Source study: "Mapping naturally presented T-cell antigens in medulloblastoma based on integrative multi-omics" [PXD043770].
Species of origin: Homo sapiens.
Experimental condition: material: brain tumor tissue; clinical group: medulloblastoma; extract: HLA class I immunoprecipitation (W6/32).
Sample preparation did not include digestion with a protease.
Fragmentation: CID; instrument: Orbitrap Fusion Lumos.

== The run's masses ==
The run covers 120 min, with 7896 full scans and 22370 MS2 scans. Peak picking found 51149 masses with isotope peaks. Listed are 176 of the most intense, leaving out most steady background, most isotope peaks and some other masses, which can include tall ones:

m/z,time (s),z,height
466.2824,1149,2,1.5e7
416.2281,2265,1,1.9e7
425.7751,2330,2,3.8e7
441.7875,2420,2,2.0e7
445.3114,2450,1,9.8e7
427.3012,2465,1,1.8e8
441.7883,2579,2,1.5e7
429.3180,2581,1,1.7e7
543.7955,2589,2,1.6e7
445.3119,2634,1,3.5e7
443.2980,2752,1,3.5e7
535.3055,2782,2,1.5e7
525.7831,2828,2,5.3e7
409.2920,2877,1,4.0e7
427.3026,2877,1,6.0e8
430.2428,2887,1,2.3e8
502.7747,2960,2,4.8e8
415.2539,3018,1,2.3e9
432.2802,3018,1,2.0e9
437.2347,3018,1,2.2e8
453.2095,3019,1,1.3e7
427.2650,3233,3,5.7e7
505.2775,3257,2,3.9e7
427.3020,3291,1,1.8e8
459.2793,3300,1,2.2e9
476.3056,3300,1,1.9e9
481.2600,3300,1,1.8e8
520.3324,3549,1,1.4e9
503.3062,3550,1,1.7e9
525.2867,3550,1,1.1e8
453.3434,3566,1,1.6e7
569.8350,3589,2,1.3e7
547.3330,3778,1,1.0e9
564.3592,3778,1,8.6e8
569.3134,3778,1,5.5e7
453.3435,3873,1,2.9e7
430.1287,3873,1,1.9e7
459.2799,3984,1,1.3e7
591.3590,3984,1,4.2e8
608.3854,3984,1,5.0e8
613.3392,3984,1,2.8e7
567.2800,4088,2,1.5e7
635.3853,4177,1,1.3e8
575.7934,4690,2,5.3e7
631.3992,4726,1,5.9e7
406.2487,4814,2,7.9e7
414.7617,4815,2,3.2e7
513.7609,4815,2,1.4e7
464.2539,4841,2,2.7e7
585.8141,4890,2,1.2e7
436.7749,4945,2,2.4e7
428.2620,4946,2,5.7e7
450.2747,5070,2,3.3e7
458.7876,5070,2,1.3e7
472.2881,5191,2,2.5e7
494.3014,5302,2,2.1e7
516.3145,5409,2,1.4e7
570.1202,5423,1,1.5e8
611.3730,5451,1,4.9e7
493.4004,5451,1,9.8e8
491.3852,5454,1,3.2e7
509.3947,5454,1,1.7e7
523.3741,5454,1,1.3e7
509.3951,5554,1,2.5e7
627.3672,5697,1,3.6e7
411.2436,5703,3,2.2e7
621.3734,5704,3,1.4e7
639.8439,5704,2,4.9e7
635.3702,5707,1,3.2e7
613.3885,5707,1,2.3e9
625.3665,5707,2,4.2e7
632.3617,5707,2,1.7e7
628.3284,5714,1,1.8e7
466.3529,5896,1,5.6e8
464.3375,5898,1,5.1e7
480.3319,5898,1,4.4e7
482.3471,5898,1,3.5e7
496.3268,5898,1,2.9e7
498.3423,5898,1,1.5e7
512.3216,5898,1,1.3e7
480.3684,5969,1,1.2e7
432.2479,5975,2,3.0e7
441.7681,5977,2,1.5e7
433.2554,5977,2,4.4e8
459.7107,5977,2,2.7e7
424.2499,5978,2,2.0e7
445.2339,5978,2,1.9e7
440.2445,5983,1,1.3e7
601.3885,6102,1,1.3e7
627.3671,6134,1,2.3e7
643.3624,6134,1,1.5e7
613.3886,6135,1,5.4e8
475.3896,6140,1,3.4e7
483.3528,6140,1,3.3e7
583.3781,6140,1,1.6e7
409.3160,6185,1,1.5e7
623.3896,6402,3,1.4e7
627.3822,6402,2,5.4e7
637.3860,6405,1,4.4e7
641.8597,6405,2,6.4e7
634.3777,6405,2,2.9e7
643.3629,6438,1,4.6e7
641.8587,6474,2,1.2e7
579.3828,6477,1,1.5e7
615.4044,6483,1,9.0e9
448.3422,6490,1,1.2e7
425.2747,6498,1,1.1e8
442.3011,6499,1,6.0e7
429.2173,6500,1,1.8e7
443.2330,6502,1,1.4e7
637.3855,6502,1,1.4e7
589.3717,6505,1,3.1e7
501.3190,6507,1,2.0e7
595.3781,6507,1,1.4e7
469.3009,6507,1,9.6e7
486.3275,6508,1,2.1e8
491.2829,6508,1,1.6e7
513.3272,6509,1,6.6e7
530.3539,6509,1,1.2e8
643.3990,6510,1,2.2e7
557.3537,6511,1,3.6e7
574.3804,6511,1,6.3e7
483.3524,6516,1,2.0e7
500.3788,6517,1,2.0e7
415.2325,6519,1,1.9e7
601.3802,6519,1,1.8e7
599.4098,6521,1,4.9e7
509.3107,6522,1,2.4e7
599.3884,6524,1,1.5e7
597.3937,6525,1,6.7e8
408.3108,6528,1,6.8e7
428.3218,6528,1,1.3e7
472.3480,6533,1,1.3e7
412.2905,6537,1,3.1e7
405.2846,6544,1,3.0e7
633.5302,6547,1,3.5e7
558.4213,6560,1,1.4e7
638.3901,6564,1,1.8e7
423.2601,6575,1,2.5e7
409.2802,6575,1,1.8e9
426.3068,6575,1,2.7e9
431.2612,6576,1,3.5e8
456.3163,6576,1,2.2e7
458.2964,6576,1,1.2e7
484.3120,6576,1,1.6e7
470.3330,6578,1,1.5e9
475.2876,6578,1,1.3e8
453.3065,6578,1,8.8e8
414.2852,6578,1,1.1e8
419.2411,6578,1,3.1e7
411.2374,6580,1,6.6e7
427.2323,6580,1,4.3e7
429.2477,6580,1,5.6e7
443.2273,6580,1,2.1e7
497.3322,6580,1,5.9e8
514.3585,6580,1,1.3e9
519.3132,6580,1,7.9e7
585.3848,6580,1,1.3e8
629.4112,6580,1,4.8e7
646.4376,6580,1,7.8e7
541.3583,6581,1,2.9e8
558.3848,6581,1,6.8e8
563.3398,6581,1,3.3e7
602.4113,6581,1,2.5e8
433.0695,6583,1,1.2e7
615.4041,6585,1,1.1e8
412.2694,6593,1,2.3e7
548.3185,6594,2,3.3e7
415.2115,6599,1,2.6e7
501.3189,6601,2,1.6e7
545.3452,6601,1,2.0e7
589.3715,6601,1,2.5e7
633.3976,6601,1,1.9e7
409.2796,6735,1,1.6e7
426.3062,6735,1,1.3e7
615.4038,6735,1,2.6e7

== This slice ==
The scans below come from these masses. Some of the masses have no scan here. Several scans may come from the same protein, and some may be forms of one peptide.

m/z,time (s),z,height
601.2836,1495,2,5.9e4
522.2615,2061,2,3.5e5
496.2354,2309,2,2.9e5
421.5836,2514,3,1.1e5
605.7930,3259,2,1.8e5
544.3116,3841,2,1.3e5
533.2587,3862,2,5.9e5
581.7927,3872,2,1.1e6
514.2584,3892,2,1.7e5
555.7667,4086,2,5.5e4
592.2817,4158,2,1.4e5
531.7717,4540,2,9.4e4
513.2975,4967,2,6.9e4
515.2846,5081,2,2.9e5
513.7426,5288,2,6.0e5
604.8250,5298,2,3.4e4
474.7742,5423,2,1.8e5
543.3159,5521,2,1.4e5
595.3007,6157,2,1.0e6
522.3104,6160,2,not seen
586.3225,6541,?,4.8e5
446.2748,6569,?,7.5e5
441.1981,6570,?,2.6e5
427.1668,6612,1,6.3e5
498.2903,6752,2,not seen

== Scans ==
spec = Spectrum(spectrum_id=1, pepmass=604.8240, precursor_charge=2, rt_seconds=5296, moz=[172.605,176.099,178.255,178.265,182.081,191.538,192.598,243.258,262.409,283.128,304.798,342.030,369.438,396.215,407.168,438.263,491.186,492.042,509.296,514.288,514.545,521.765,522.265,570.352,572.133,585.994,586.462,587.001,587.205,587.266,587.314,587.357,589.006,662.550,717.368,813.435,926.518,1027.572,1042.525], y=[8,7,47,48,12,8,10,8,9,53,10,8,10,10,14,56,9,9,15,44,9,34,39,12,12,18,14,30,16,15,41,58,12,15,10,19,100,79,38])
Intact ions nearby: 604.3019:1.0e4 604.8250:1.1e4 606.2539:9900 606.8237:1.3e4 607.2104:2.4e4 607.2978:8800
Leading candidate: SPDVTSILLTY
P(correct): 0.99
Peak assignments: [(182.081, "y1+"), (283.128, "y2+"), (396.215, "y3+"), (509.296, "y4+"), (587.266, "b6+"), (813.435, "b8+"), (926.518, "b9+"), (1027.572, "b10+")]

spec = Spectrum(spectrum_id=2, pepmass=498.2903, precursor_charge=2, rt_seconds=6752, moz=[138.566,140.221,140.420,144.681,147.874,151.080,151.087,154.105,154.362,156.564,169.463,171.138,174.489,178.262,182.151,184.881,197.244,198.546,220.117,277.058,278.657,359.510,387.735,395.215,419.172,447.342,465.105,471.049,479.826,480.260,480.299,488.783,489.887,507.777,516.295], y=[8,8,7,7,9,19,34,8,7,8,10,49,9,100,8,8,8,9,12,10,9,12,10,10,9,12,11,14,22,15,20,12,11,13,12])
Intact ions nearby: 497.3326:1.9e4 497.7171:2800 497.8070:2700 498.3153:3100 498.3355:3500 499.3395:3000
Leading candidate: no reliable match

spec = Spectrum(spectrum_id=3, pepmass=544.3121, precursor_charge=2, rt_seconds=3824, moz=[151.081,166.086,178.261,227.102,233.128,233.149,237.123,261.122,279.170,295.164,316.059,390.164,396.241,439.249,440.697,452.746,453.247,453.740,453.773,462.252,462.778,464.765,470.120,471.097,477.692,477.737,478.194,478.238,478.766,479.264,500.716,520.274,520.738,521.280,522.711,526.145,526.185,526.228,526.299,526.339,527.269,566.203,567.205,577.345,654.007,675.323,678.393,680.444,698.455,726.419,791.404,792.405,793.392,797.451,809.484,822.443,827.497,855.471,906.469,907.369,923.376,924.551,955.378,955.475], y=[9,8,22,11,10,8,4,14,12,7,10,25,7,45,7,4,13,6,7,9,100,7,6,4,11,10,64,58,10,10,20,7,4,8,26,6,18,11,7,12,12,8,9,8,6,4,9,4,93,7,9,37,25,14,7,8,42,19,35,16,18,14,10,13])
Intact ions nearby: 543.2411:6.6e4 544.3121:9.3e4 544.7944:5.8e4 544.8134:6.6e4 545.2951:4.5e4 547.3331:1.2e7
Leading candidate: YPEPRVLTL
P(correct): 0.99
Peak assignments: [(233.128, "a2+"), (233.149, "y2+"), (261.122, "b2+"), (390.164, "b3+"), (453.773, "y8-H2O++"), (462.778, "y8++"), (478.766, "b8++"), (479.264, "b8++ M+1"), (680.444, "y6-H2O+"), (698.455, "y6+"), (809.484, "y7-H2O+"), (827.497, "y7+"), (855.471, "b7+"), (924.551, "y8+")]

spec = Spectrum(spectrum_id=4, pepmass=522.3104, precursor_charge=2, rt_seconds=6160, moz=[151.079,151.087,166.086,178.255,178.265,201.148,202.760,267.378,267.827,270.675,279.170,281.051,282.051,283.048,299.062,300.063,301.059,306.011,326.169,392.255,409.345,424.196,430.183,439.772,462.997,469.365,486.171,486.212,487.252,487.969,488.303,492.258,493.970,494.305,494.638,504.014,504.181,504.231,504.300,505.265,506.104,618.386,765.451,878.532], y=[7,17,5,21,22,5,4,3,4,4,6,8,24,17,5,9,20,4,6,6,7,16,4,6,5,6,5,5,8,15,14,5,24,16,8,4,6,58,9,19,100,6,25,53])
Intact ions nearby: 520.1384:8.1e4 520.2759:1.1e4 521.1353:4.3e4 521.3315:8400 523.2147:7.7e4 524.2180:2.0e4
Leading candidate: LPDVNILLF
P(correct): 0.98
Peak assignments: [(166.086, "y1+"), (279.170, "y2+"), (326.169, "b3+"), (392.255, "y3+"), (765.451, "b7+"), (878.532, "b8+")]

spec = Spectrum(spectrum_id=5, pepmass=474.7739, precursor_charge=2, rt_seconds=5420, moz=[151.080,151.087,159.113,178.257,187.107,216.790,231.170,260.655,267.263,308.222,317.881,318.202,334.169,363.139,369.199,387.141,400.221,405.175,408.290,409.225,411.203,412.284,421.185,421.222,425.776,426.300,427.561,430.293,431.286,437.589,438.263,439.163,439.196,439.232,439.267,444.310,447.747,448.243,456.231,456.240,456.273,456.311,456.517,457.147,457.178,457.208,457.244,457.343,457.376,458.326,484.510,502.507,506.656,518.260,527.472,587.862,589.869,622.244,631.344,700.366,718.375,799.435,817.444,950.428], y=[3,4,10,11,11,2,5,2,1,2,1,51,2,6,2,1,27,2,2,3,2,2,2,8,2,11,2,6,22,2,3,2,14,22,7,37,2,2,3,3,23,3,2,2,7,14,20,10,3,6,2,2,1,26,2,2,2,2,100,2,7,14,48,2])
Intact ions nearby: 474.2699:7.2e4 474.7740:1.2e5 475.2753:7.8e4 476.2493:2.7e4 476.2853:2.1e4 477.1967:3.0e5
Leading candidate: FAADIISVL
P(correct): 0.98
Peak assignments: [(159.113, "internal-SV-CO"), (187.107, "internal-SV"), (231.170, "y2+"), (318.202, "y3+"), (405.175, "b4+"), (431.286, "y4+"), (518.260, "b5+"), (631.344, "b6+"), (700.366, "b7-H2O+"), (718.375, "b7+"), (799.435, "b8-H2O+"), (817.444, "b8+")]

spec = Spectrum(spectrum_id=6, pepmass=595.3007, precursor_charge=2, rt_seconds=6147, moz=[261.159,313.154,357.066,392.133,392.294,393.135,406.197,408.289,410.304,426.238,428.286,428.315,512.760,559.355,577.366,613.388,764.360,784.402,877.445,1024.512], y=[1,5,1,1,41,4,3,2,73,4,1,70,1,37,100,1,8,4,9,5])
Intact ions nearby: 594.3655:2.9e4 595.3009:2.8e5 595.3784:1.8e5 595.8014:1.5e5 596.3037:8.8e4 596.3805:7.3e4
Leading candidate: IYEPNFIFF
P(correct): 0.90
Peak assignments: [(313.154, "y2+"), (406.197, "b3+"), (426.238, "y3+"), (764.360, "b6+"), (784.402, "y6+"), (877.445, "b7+"), (1024.512, "b8+")]

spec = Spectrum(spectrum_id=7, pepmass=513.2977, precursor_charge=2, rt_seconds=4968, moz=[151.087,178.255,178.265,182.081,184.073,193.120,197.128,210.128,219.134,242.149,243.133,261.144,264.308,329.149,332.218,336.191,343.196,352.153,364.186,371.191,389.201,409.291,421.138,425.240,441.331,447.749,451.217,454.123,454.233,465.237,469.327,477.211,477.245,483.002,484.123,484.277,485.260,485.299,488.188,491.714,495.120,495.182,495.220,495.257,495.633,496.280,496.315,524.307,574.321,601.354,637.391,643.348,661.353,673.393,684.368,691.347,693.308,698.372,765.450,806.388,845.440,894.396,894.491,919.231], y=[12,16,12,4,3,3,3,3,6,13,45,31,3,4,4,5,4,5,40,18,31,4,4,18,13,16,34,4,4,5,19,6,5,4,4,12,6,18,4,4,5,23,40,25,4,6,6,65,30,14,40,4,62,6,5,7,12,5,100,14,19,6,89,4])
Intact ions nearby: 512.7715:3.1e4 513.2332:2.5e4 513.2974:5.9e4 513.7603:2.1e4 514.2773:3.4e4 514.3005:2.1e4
Leading candidate: LPDVVLQEL
P(correct): 0.98
Peak assignments: [(242.149, "internal-LQ"), (243.133, "y2-H2O+"), (261.144, "y2+"), (371.191, "y3-H2O+"), (389.201, "y3+"), (425.240, "b4+"), (484.277, "y4-H2O+"), (485.260, "y4-NH3+"), (496.315, "a5+"), (524.307, "b5+"), (601.354, "y5+"), (637.391, "b6+"), (765.450, "b7+"), (894.491, "b8+")]
Further peaks fit a co-eluting peptide: SYLPISPTF [z=2] - b3+ 364.186, y4+ 451.217, b5+ 574.321, b6+ 661.353

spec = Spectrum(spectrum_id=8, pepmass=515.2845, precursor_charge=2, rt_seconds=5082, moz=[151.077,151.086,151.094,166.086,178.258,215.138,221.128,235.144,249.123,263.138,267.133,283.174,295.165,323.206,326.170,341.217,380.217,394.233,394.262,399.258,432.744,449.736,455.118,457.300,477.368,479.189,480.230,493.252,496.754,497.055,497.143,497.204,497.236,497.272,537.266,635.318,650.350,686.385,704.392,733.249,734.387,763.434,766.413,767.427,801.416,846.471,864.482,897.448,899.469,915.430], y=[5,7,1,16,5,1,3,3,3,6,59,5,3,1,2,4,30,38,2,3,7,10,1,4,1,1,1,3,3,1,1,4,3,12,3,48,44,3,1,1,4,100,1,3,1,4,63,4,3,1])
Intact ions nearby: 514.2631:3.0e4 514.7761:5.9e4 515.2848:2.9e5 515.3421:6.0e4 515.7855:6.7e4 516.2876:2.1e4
Leading candidate: LPDPNLITF
P(correct): 0.99
Peak assignments: [(166.086, "y1+"), (215.138, "internal-IT"), (249.123, "y2-H2O+"), (267.133, "y2+"), (326.170, "b3+"), (341.217, "internal-NLI"), (380.217, "y3+"), (537.266, "b5+"), (650.350, "b6+"), (686.385, "y6-H2O+"), (704.392, "y6+"), (763.434, "b7+"), (801.416, "y7-H2O+"), (846.471, "b8-H2O+"), (864.482, "b8+")]

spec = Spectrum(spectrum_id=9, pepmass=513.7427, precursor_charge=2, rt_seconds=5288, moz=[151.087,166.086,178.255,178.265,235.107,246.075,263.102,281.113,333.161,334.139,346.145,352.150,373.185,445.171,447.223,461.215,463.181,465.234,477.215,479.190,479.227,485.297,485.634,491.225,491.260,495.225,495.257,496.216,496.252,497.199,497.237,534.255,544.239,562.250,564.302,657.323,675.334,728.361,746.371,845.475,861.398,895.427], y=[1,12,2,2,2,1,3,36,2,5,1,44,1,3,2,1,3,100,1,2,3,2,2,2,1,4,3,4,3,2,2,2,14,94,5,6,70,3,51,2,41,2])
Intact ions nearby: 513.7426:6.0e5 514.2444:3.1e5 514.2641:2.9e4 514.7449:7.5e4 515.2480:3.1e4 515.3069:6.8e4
Leading candidate: EFDAVLADF
P(correct): 0.99
Peak assignments: [(166.086, "y1+"), (263.102, "y2-H2O+"), (281.113, "y2+"), (334.139, "y3-H2O+"), (352.150, "y3+"), (445.171, "b4-H2O+"), (447.223, "y4-H2O+"), (463.181, "b4+"), (465.234, "y4+"), (534.255, "a5+"), (544.239, "b5-H2O+"), (562.250, "b5+"), (564.302, "y5+"), (657.323, "b6-H2O+"), (675.334, "b6+"), (728.361, "b7-H2O+"), (746.371, "b7+"), (861.398, "b8+")]

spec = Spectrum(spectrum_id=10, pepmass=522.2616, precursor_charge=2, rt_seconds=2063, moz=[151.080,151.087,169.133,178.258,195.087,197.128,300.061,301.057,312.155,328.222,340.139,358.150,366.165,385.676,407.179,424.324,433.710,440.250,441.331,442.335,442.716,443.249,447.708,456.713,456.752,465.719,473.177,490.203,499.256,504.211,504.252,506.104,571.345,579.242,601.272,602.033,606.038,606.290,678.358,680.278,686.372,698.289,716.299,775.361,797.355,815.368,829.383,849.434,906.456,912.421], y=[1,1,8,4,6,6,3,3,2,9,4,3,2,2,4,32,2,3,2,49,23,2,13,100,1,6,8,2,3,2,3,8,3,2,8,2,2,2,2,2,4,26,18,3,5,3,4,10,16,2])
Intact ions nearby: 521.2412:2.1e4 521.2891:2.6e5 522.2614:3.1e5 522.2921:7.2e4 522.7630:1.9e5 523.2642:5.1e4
Leading candidate: HGYDKDPVL
P(correct): 0.99
Peak assignments: [(169.133, "internal-PV-CO"), (195.087, "b2+"), (197.128, "internal-PV"), (312.155, "internal-DPV"), (328.222, "y3+"), (340.139, "b3-H2O+"), (358.150, "b3+"), (407.179, "b7++"), (440.250, "internal-KDPV"), (443.249, "y4+"), (447.708, "b8-H2O++"), (456.713, "b8++"), (473.177, "b4+"), (571.345, "y5+"), (601.272, "b5+"), (686.372, "y6+"), (698.289, "b6-H2O+"), (716.299, "b6+"), (849.434, "y7+"), (906.456, "y8+"), (912.421, "b8+")]

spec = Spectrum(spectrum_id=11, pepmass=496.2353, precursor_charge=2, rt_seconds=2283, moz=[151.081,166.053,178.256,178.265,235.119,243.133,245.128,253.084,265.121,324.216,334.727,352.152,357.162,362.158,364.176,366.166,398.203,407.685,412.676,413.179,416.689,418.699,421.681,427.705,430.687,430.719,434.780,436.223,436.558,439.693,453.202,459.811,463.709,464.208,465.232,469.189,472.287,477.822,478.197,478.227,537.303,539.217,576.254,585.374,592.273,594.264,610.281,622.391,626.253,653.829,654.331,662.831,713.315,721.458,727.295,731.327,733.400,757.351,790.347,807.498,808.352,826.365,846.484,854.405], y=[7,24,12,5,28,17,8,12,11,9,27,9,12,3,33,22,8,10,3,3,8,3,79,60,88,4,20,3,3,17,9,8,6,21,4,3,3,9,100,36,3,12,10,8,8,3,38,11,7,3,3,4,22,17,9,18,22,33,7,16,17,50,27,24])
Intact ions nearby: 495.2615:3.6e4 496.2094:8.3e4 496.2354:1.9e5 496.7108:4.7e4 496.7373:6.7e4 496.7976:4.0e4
Leading candidate: HPFPDHEL
P(correct): 0.99
Peak assignments: [(235.119, "b2+"), (243.133, "y2-H2O+"), (245.128, "internal-PF"), (357.162, "b6-H2O++"), (364.176, "b3-H2O+"), (366.166, "b6++"), (398.203, "y3+"), (418.699, "y7-H2O++"), (421.681, "b7-H2O++"), (427.705, "y7++"), (430.687, "b7++"), (576.254, "b5-H2O+"), (592.273, "y5-H2O+"), (594.264, "b5+"), (610.281, "y5+"), (713.315, "b6-H2O+"), (731.327, "b6+"), (757.351, "y6+"), (854.405, "y7+")]

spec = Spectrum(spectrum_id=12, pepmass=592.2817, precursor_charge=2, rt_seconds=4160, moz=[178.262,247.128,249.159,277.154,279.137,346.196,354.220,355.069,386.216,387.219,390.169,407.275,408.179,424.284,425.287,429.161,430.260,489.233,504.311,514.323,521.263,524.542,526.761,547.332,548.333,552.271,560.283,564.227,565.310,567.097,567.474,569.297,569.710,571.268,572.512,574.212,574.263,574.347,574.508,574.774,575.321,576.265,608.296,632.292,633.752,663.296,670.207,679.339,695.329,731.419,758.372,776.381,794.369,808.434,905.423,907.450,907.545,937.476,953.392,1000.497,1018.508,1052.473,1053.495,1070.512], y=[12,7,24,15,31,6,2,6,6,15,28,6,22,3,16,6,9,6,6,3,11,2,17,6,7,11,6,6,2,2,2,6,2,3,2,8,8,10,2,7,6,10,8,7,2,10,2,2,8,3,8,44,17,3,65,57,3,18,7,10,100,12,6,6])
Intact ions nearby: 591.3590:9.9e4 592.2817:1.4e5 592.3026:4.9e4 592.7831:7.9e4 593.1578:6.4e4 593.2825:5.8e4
Leading candidate: LPDYSSIEIM(ox)
P(correct): 0.99
Peak assignments: [(279.137, "y2+"), (390.169, "y3-H2O+"), (408.179, "y3+"), (489.233, "b4+"), (521.263, "y4+"), (560.283, "precursor-CH4SO++"), (576.265, "b5+"), (608.296, "y5+"), (663.296, "b6+"), (695.329, "y6+"), (758.372, "b7-H2O+"), (776.381, "b7+"), (905.423, "b8+"), (1000.497, "b9-H2O+"), (1018.508, "b9+")]
Further peaks fit a co-eluting peptide: IYIDRFEDL [z=2] - y2+ 247.128, b2+ 277.154, y5+ 679.339, y6+ 794.369, b6+ 808.434, y7+ 907.450, b7+ 937.476, y8+ 1070.512

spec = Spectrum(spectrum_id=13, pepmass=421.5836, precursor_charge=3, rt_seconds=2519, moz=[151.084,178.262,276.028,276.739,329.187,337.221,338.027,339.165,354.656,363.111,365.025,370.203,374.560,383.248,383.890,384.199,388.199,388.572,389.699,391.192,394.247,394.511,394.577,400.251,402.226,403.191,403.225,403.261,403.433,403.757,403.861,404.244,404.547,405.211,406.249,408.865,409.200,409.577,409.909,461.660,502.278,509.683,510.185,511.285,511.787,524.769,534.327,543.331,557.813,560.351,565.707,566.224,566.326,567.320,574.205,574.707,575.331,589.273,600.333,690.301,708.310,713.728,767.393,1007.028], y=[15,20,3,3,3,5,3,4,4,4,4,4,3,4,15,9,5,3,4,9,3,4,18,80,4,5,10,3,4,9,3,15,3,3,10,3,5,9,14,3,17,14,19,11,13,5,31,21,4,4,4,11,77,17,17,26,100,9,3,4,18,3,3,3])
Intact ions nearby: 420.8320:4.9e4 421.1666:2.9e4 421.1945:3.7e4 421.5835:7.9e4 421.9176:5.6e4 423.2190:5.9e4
Leading candidate: none found

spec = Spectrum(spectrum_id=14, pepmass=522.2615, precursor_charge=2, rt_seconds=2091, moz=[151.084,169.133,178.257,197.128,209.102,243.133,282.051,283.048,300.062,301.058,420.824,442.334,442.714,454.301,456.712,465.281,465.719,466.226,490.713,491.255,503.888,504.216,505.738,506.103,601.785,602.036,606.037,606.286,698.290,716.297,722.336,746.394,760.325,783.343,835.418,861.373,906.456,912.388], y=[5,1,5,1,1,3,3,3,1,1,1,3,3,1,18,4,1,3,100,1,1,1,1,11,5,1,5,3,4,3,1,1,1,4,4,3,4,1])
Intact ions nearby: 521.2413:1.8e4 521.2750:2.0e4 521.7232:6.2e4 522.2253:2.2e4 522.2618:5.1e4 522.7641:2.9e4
Leading candidate: HALEQALDF
P(correct): 0.75
Alternatives: HALMEKDSL - 0.10
Peak assignments, taking the likeliest candidate: [(209.102, "b2+"), (722.336, "y6+"), (746.394, "b7-NH3+"), (835.418, "y7+"), (906.456, "y8+")]

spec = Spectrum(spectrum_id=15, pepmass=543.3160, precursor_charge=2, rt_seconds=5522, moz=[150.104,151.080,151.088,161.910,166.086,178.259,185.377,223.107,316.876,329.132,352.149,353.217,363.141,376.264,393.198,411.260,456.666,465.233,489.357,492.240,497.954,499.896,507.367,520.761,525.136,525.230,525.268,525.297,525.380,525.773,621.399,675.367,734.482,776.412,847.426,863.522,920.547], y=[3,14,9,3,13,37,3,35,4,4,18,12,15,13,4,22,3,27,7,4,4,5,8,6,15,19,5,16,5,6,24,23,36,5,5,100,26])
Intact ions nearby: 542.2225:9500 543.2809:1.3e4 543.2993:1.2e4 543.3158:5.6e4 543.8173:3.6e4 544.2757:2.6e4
Leading candidate: LPVTPILEGF
P(correct): 0.99
Peak assignments: [(166.086, "y1+"), (223.107, "y2+"), (352.149, "y3+"), (411.260, "b4+"), (465.233, "y4+"), (621.399, "b6+"), (675.367, "y6+"), (734.482, "b7+"), (776.412, "y7+"), (863.522, "b8+"), (920.547, "b9+")]

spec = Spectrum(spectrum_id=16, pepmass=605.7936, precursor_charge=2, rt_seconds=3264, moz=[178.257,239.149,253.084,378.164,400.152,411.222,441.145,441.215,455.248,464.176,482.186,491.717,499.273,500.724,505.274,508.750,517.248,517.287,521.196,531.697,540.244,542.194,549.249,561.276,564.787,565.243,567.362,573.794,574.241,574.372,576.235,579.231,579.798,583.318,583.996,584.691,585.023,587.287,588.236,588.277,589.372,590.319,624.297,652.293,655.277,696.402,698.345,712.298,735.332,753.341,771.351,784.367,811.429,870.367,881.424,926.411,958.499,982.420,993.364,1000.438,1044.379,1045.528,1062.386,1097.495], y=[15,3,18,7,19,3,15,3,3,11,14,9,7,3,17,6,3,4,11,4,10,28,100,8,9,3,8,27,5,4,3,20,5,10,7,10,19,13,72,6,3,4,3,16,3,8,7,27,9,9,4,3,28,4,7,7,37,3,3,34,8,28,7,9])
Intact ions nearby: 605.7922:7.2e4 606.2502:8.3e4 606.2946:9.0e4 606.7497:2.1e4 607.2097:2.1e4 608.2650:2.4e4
Leading candidate: LPSERLDFSM(ox)
P(correct): 0.99
Peak assignments: [(253.084, "y2+"), (400.152, "y3+"), (491.717, "y8-H2O++"), (500.724, "y8++"), (517.248, "y9-CH4SO++"), (540.244, "y9-H2O++"), (549.249, "y9++"), (573.794, "precursor-CH4SO++"), (583.318, "b5+"), (696.402, "b6+"), (698.345, "internal-PSERLD"), (784.367, "y6+"), (811.429, "b7+"), (958.499, "b8+"), (982.420, "y8-H2O+"), (1000.438, "y8+"), (1045.528, "b9+"), (1097.495, "y9+")]

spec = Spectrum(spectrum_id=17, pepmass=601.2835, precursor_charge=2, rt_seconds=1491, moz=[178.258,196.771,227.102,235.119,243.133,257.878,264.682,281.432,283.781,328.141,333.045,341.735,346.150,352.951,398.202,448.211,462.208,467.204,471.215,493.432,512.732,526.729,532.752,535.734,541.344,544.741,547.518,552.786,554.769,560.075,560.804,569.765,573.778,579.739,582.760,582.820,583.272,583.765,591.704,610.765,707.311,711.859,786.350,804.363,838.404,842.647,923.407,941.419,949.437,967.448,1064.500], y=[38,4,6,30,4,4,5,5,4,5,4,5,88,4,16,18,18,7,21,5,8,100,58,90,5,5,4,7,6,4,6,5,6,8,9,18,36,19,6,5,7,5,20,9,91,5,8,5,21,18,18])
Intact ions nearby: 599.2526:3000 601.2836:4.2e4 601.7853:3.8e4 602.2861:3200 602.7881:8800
Leading candidate: HPEPQSQHEL
P(correct): 0.99
Peak assignments: [(227.102, "internal-PE"), (235.119, "b2+"), (243.133, "y2-H2O+"), (346.150, "b3-H2O+"), (398.202, "y3+"), (462.208, "b8-H2O++"), (471.215, "b8++"), (526.729, "b9-H2O++"), (532.752, "y9++"), (535.734, "b9++"), (707.311, "internal-PQSQHE"), (786.350, "b7-H2O+"), (804.363, "b7+"), (838.404, "y7+"), (923.407, "b8-H2O+"), (941.419, "b8+"), (949.437, "y8-H2O+"), (967.448, "y8+"), (1064.500, "y9+")]

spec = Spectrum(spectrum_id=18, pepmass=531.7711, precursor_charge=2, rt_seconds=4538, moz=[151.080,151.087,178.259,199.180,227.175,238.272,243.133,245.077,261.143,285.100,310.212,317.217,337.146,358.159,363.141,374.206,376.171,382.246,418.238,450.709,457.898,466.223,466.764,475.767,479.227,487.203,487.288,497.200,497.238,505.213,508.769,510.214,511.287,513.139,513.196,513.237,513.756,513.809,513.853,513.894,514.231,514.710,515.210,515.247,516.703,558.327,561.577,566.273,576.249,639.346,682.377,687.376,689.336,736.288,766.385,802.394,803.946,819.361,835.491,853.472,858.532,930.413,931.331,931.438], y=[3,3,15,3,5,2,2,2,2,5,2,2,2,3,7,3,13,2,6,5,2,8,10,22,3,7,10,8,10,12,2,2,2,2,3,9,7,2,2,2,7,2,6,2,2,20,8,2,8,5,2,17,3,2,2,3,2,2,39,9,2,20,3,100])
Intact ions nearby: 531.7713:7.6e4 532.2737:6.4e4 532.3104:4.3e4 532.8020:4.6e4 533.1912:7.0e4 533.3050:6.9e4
Leading candidate: LPYLAEDEL
P(correct): 0.99
Peak assignments: [(243.133, "y2-H2O+"), (245.077, "internal-ED"), (261.143, "y2+"), (358.159, "y3-H2O+"), (374.206, "b3+"), (376.171, "y3+"), (487.203, "y4-H2O+"), (487.288, "b4+"), (505.213, "y4+"), (558.327, "b5+"), (576.249, "y5+"), (687.376, "b6+"), (689.336, "y6+"), (802.394, "b7+"), (931.438, "b8+")]

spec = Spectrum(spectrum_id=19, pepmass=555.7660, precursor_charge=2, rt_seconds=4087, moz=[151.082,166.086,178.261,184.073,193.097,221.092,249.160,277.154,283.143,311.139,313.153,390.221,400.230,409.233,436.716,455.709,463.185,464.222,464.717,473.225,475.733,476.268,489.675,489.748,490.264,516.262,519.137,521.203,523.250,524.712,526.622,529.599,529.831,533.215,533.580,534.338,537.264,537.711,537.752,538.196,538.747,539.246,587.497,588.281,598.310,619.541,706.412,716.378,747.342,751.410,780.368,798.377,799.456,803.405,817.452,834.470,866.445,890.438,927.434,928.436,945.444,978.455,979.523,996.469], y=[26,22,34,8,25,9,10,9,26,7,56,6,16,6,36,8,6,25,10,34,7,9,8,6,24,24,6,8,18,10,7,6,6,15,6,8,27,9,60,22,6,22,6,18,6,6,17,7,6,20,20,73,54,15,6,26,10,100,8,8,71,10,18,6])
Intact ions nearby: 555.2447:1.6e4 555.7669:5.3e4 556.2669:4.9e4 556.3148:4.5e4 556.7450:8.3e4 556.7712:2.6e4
Leading candidate: GYSSKFQFF
P(correct): 0.99
Peak assignments: [(166.086, "y1+"), (193.097, "a2+"), (221.092, "b2+"), (313.153, "y2+"), (436.716, "y7-H2O++"), (464.222, "b8-H2O++"), (464.717, "b8-NH3++"), (473.225, "b8++"), (523.250, "b5+"), (588.281, "y4+"), (716.378, "y5+"), (780.368, "b7-H2O+"), (798.377, "b7+"), (803.405, "y6+"), (890.438, "y7+"), (927.434, "b8-H2O+"), (928.436, "b8-H2O+ M+1"), (945.444, "b8+")]
Further peaks fit a co-eluting peptide: IYQKAFDLI [z=2] - b2+ 277.154, y6+ 706.412, b6+ 751.410, y7+ 834.470, b7+ 866.445, b8+ 979.523

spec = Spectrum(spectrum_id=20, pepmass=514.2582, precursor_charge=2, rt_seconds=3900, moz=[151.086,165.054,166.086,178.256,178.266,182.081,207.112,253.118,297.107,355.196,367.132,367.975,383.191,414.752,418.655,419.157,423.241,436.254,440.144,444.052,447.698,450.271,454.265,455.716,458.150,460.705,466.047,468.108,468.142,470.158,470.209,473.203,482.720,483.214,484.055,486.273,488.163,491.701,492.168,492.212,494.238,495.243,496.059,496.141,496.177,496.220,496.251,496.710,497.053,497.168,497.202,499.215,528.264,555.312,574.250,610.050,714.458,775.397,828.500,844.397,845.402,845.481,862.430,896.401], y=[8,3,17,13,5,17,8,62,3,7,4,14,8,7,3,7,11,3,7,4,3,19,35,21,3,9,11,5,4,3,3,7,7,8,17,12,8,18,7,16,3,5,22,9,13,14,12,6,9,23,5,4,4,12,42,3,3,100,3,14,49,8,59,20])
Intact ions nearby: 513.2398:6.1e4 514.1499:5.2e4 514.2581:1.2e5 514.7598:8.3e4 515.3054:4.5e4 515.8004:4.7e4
Leading candidate: VPASVTGYSF
P(correct): 0.99
Peak assignments: [(166.086, "y1+"), (253.118, "y2+"), (355.196, "b4+"), (436.254, "b5-H2O+"), (454.265, "b5+"), (473.203, "y4+"), (555.312, "b6+"), (574.250, "y5+"), (775.397, "b8+"), (862.430, "b9+")]

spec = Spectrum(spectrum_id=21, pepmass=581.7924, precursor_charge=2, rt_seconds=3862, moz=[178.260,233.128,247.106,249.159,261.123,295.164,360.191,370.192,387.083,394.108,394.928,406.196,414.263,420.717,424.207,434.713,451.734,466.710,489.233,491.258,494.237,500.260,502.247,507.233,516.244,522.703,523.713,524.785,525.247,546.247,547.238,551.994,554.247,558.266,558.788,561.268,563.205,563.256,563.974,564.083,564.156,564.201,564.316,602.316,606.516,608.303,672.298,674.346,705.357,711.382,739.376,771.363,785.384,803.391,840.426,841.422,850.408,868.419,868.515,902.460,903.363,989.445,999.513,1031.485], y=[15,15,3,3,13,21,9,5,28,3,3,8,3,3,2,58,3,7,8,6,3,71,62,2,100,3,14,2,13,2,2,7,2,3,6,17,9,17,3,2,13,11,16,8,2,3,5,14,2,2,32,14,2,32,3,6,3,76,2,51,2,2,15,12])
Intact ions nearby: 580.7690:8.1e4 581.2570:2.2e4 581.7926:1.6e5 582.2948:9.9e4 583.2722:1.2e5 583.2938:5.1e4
Leading candidate: YPVEIHEYL
P(correct): 0.99
Peak assignments: [(233.128, "a2+"), (261.123, "b2+"), (295.164, "y2+"), (360.191, "b3+"), (370.192, "b6++"), (406.196, "y3-H2O+"), (424.207, "y3+"), (434.713, "b7++"), (451.734, "y7++"), (489.233, "b4+"), (491.258, "y8-H2O++"), (500.260, "y8++"), (516.244, "b8++"), (561.268, "y4+"), (602.316, "b5+"), (674.346, "y5+"), (705.357, "internal-PVEIHE"), (711.382, "a6+"), (739.376, "b6+"), (785.384, "y6-H2O+"), (803.391, "y6+"), (840.426, "a7+"), (850.408, "b7-H2O+"), (868.419, "b7+"), (902.460, "y7+"), (999.513, "y8+"), (1031.485, "b8+")]

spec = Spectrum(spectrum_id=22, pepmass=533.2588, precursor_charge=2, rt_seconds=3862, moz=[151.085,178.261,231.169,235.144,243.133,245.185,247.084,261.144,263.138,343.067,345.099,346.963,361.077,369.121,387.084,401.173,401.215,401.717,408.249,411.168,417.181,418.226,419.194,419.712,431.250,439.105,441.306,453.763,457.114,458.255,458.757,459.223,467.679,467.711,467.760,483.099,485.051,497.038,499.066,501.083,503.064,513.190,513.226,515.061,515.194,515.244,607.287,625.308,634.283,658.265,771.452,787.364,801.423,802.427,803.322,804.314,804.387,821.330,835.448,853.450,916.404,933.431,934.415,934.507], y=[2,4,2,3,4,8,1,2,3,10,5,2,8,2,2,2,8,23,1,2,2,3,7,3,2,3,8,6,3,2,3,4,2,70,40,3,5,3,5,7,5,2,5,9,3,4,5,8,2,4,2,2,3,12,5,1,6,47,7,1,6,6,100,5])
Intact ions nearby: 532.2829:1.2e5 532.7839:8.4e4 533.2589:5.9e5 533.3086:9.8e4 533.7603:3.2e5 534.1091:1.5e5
Leading candidate: NPETDTYIL
P(correct): 0.90
Peak assignments: [(245.185, "y2+"), (408.249, "y3+"), (658.265, "b6+"), (803.322, "b7-H2O+"), (821.330, "b7+"), (916.404, "b8-H2O+"), (934.415, "b8+")]

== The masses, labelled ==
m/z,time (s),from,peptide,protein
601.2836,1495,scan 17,HPEPQSQHEL,PREX1
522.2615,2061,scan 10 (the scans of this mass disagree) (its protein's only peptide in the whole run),HGYDKDPVL,NDUFB11 (rests on one peptide)
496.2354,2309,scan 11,HPFPDHEL,ABR
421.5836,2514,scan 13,no label,-
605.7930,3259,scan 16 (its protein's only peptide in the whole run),LPSERLDFSM(ox),PRPH (rests on one peptide)
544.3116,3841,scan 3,YPEPRVLTL,VPS13B
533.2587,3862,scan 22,NPETDTYIL,F13A1
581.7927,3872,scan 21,YPVEIHEYL,C1D
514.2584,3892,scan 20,VPASVTGYSF,ADD1
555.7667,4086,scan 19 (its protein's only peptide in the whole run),GYSSKFQFF,FRMD5 (rests on one peptide)
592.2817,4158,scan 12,LPDYSSIEIM(ox),TRIP12
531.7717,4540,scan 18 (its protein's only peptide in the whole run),LPYLAEDEL,GP1BB (rests on one peptide)
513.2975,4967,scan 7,LPDVVLQEL,HPS3
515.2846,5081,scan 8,LPDPNLITF,ABR
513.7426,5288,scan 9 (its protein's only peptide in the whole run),EFDAVLADF,RGCC (rests on one peptide)
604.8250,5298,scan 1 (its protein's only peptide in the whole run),SPDVTSILLTY,SLC5A3 (rests on one peptide)
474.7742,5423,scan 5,FAADIISVL,PSMD2
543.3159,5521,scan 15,LPVTPILEGF,PSMD2
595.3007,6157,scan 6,IYEPNFIFF,SF3B2
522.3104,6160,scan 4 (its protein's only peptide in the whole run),LPDVNILLF,ERG (rests on one peptide)
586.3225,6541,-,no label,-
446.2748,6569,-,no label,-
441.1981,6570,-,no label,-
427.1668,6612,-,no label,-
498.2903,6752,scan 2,no label,-

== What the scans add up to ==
- Scans 5 and 15: 2 peptides of 26S proteasome non-ATPase regulatory subunit 2 (PSMD2, Q13200). These scans cover residues 121-129 and 888-897 of its 908 residues.
- Scans 8 and 11: 2 peptides of Active breakpoint cluster region-related protein (ABR, Q12979). These scans cover residues 370-377 and 764-772 of its 859 residues.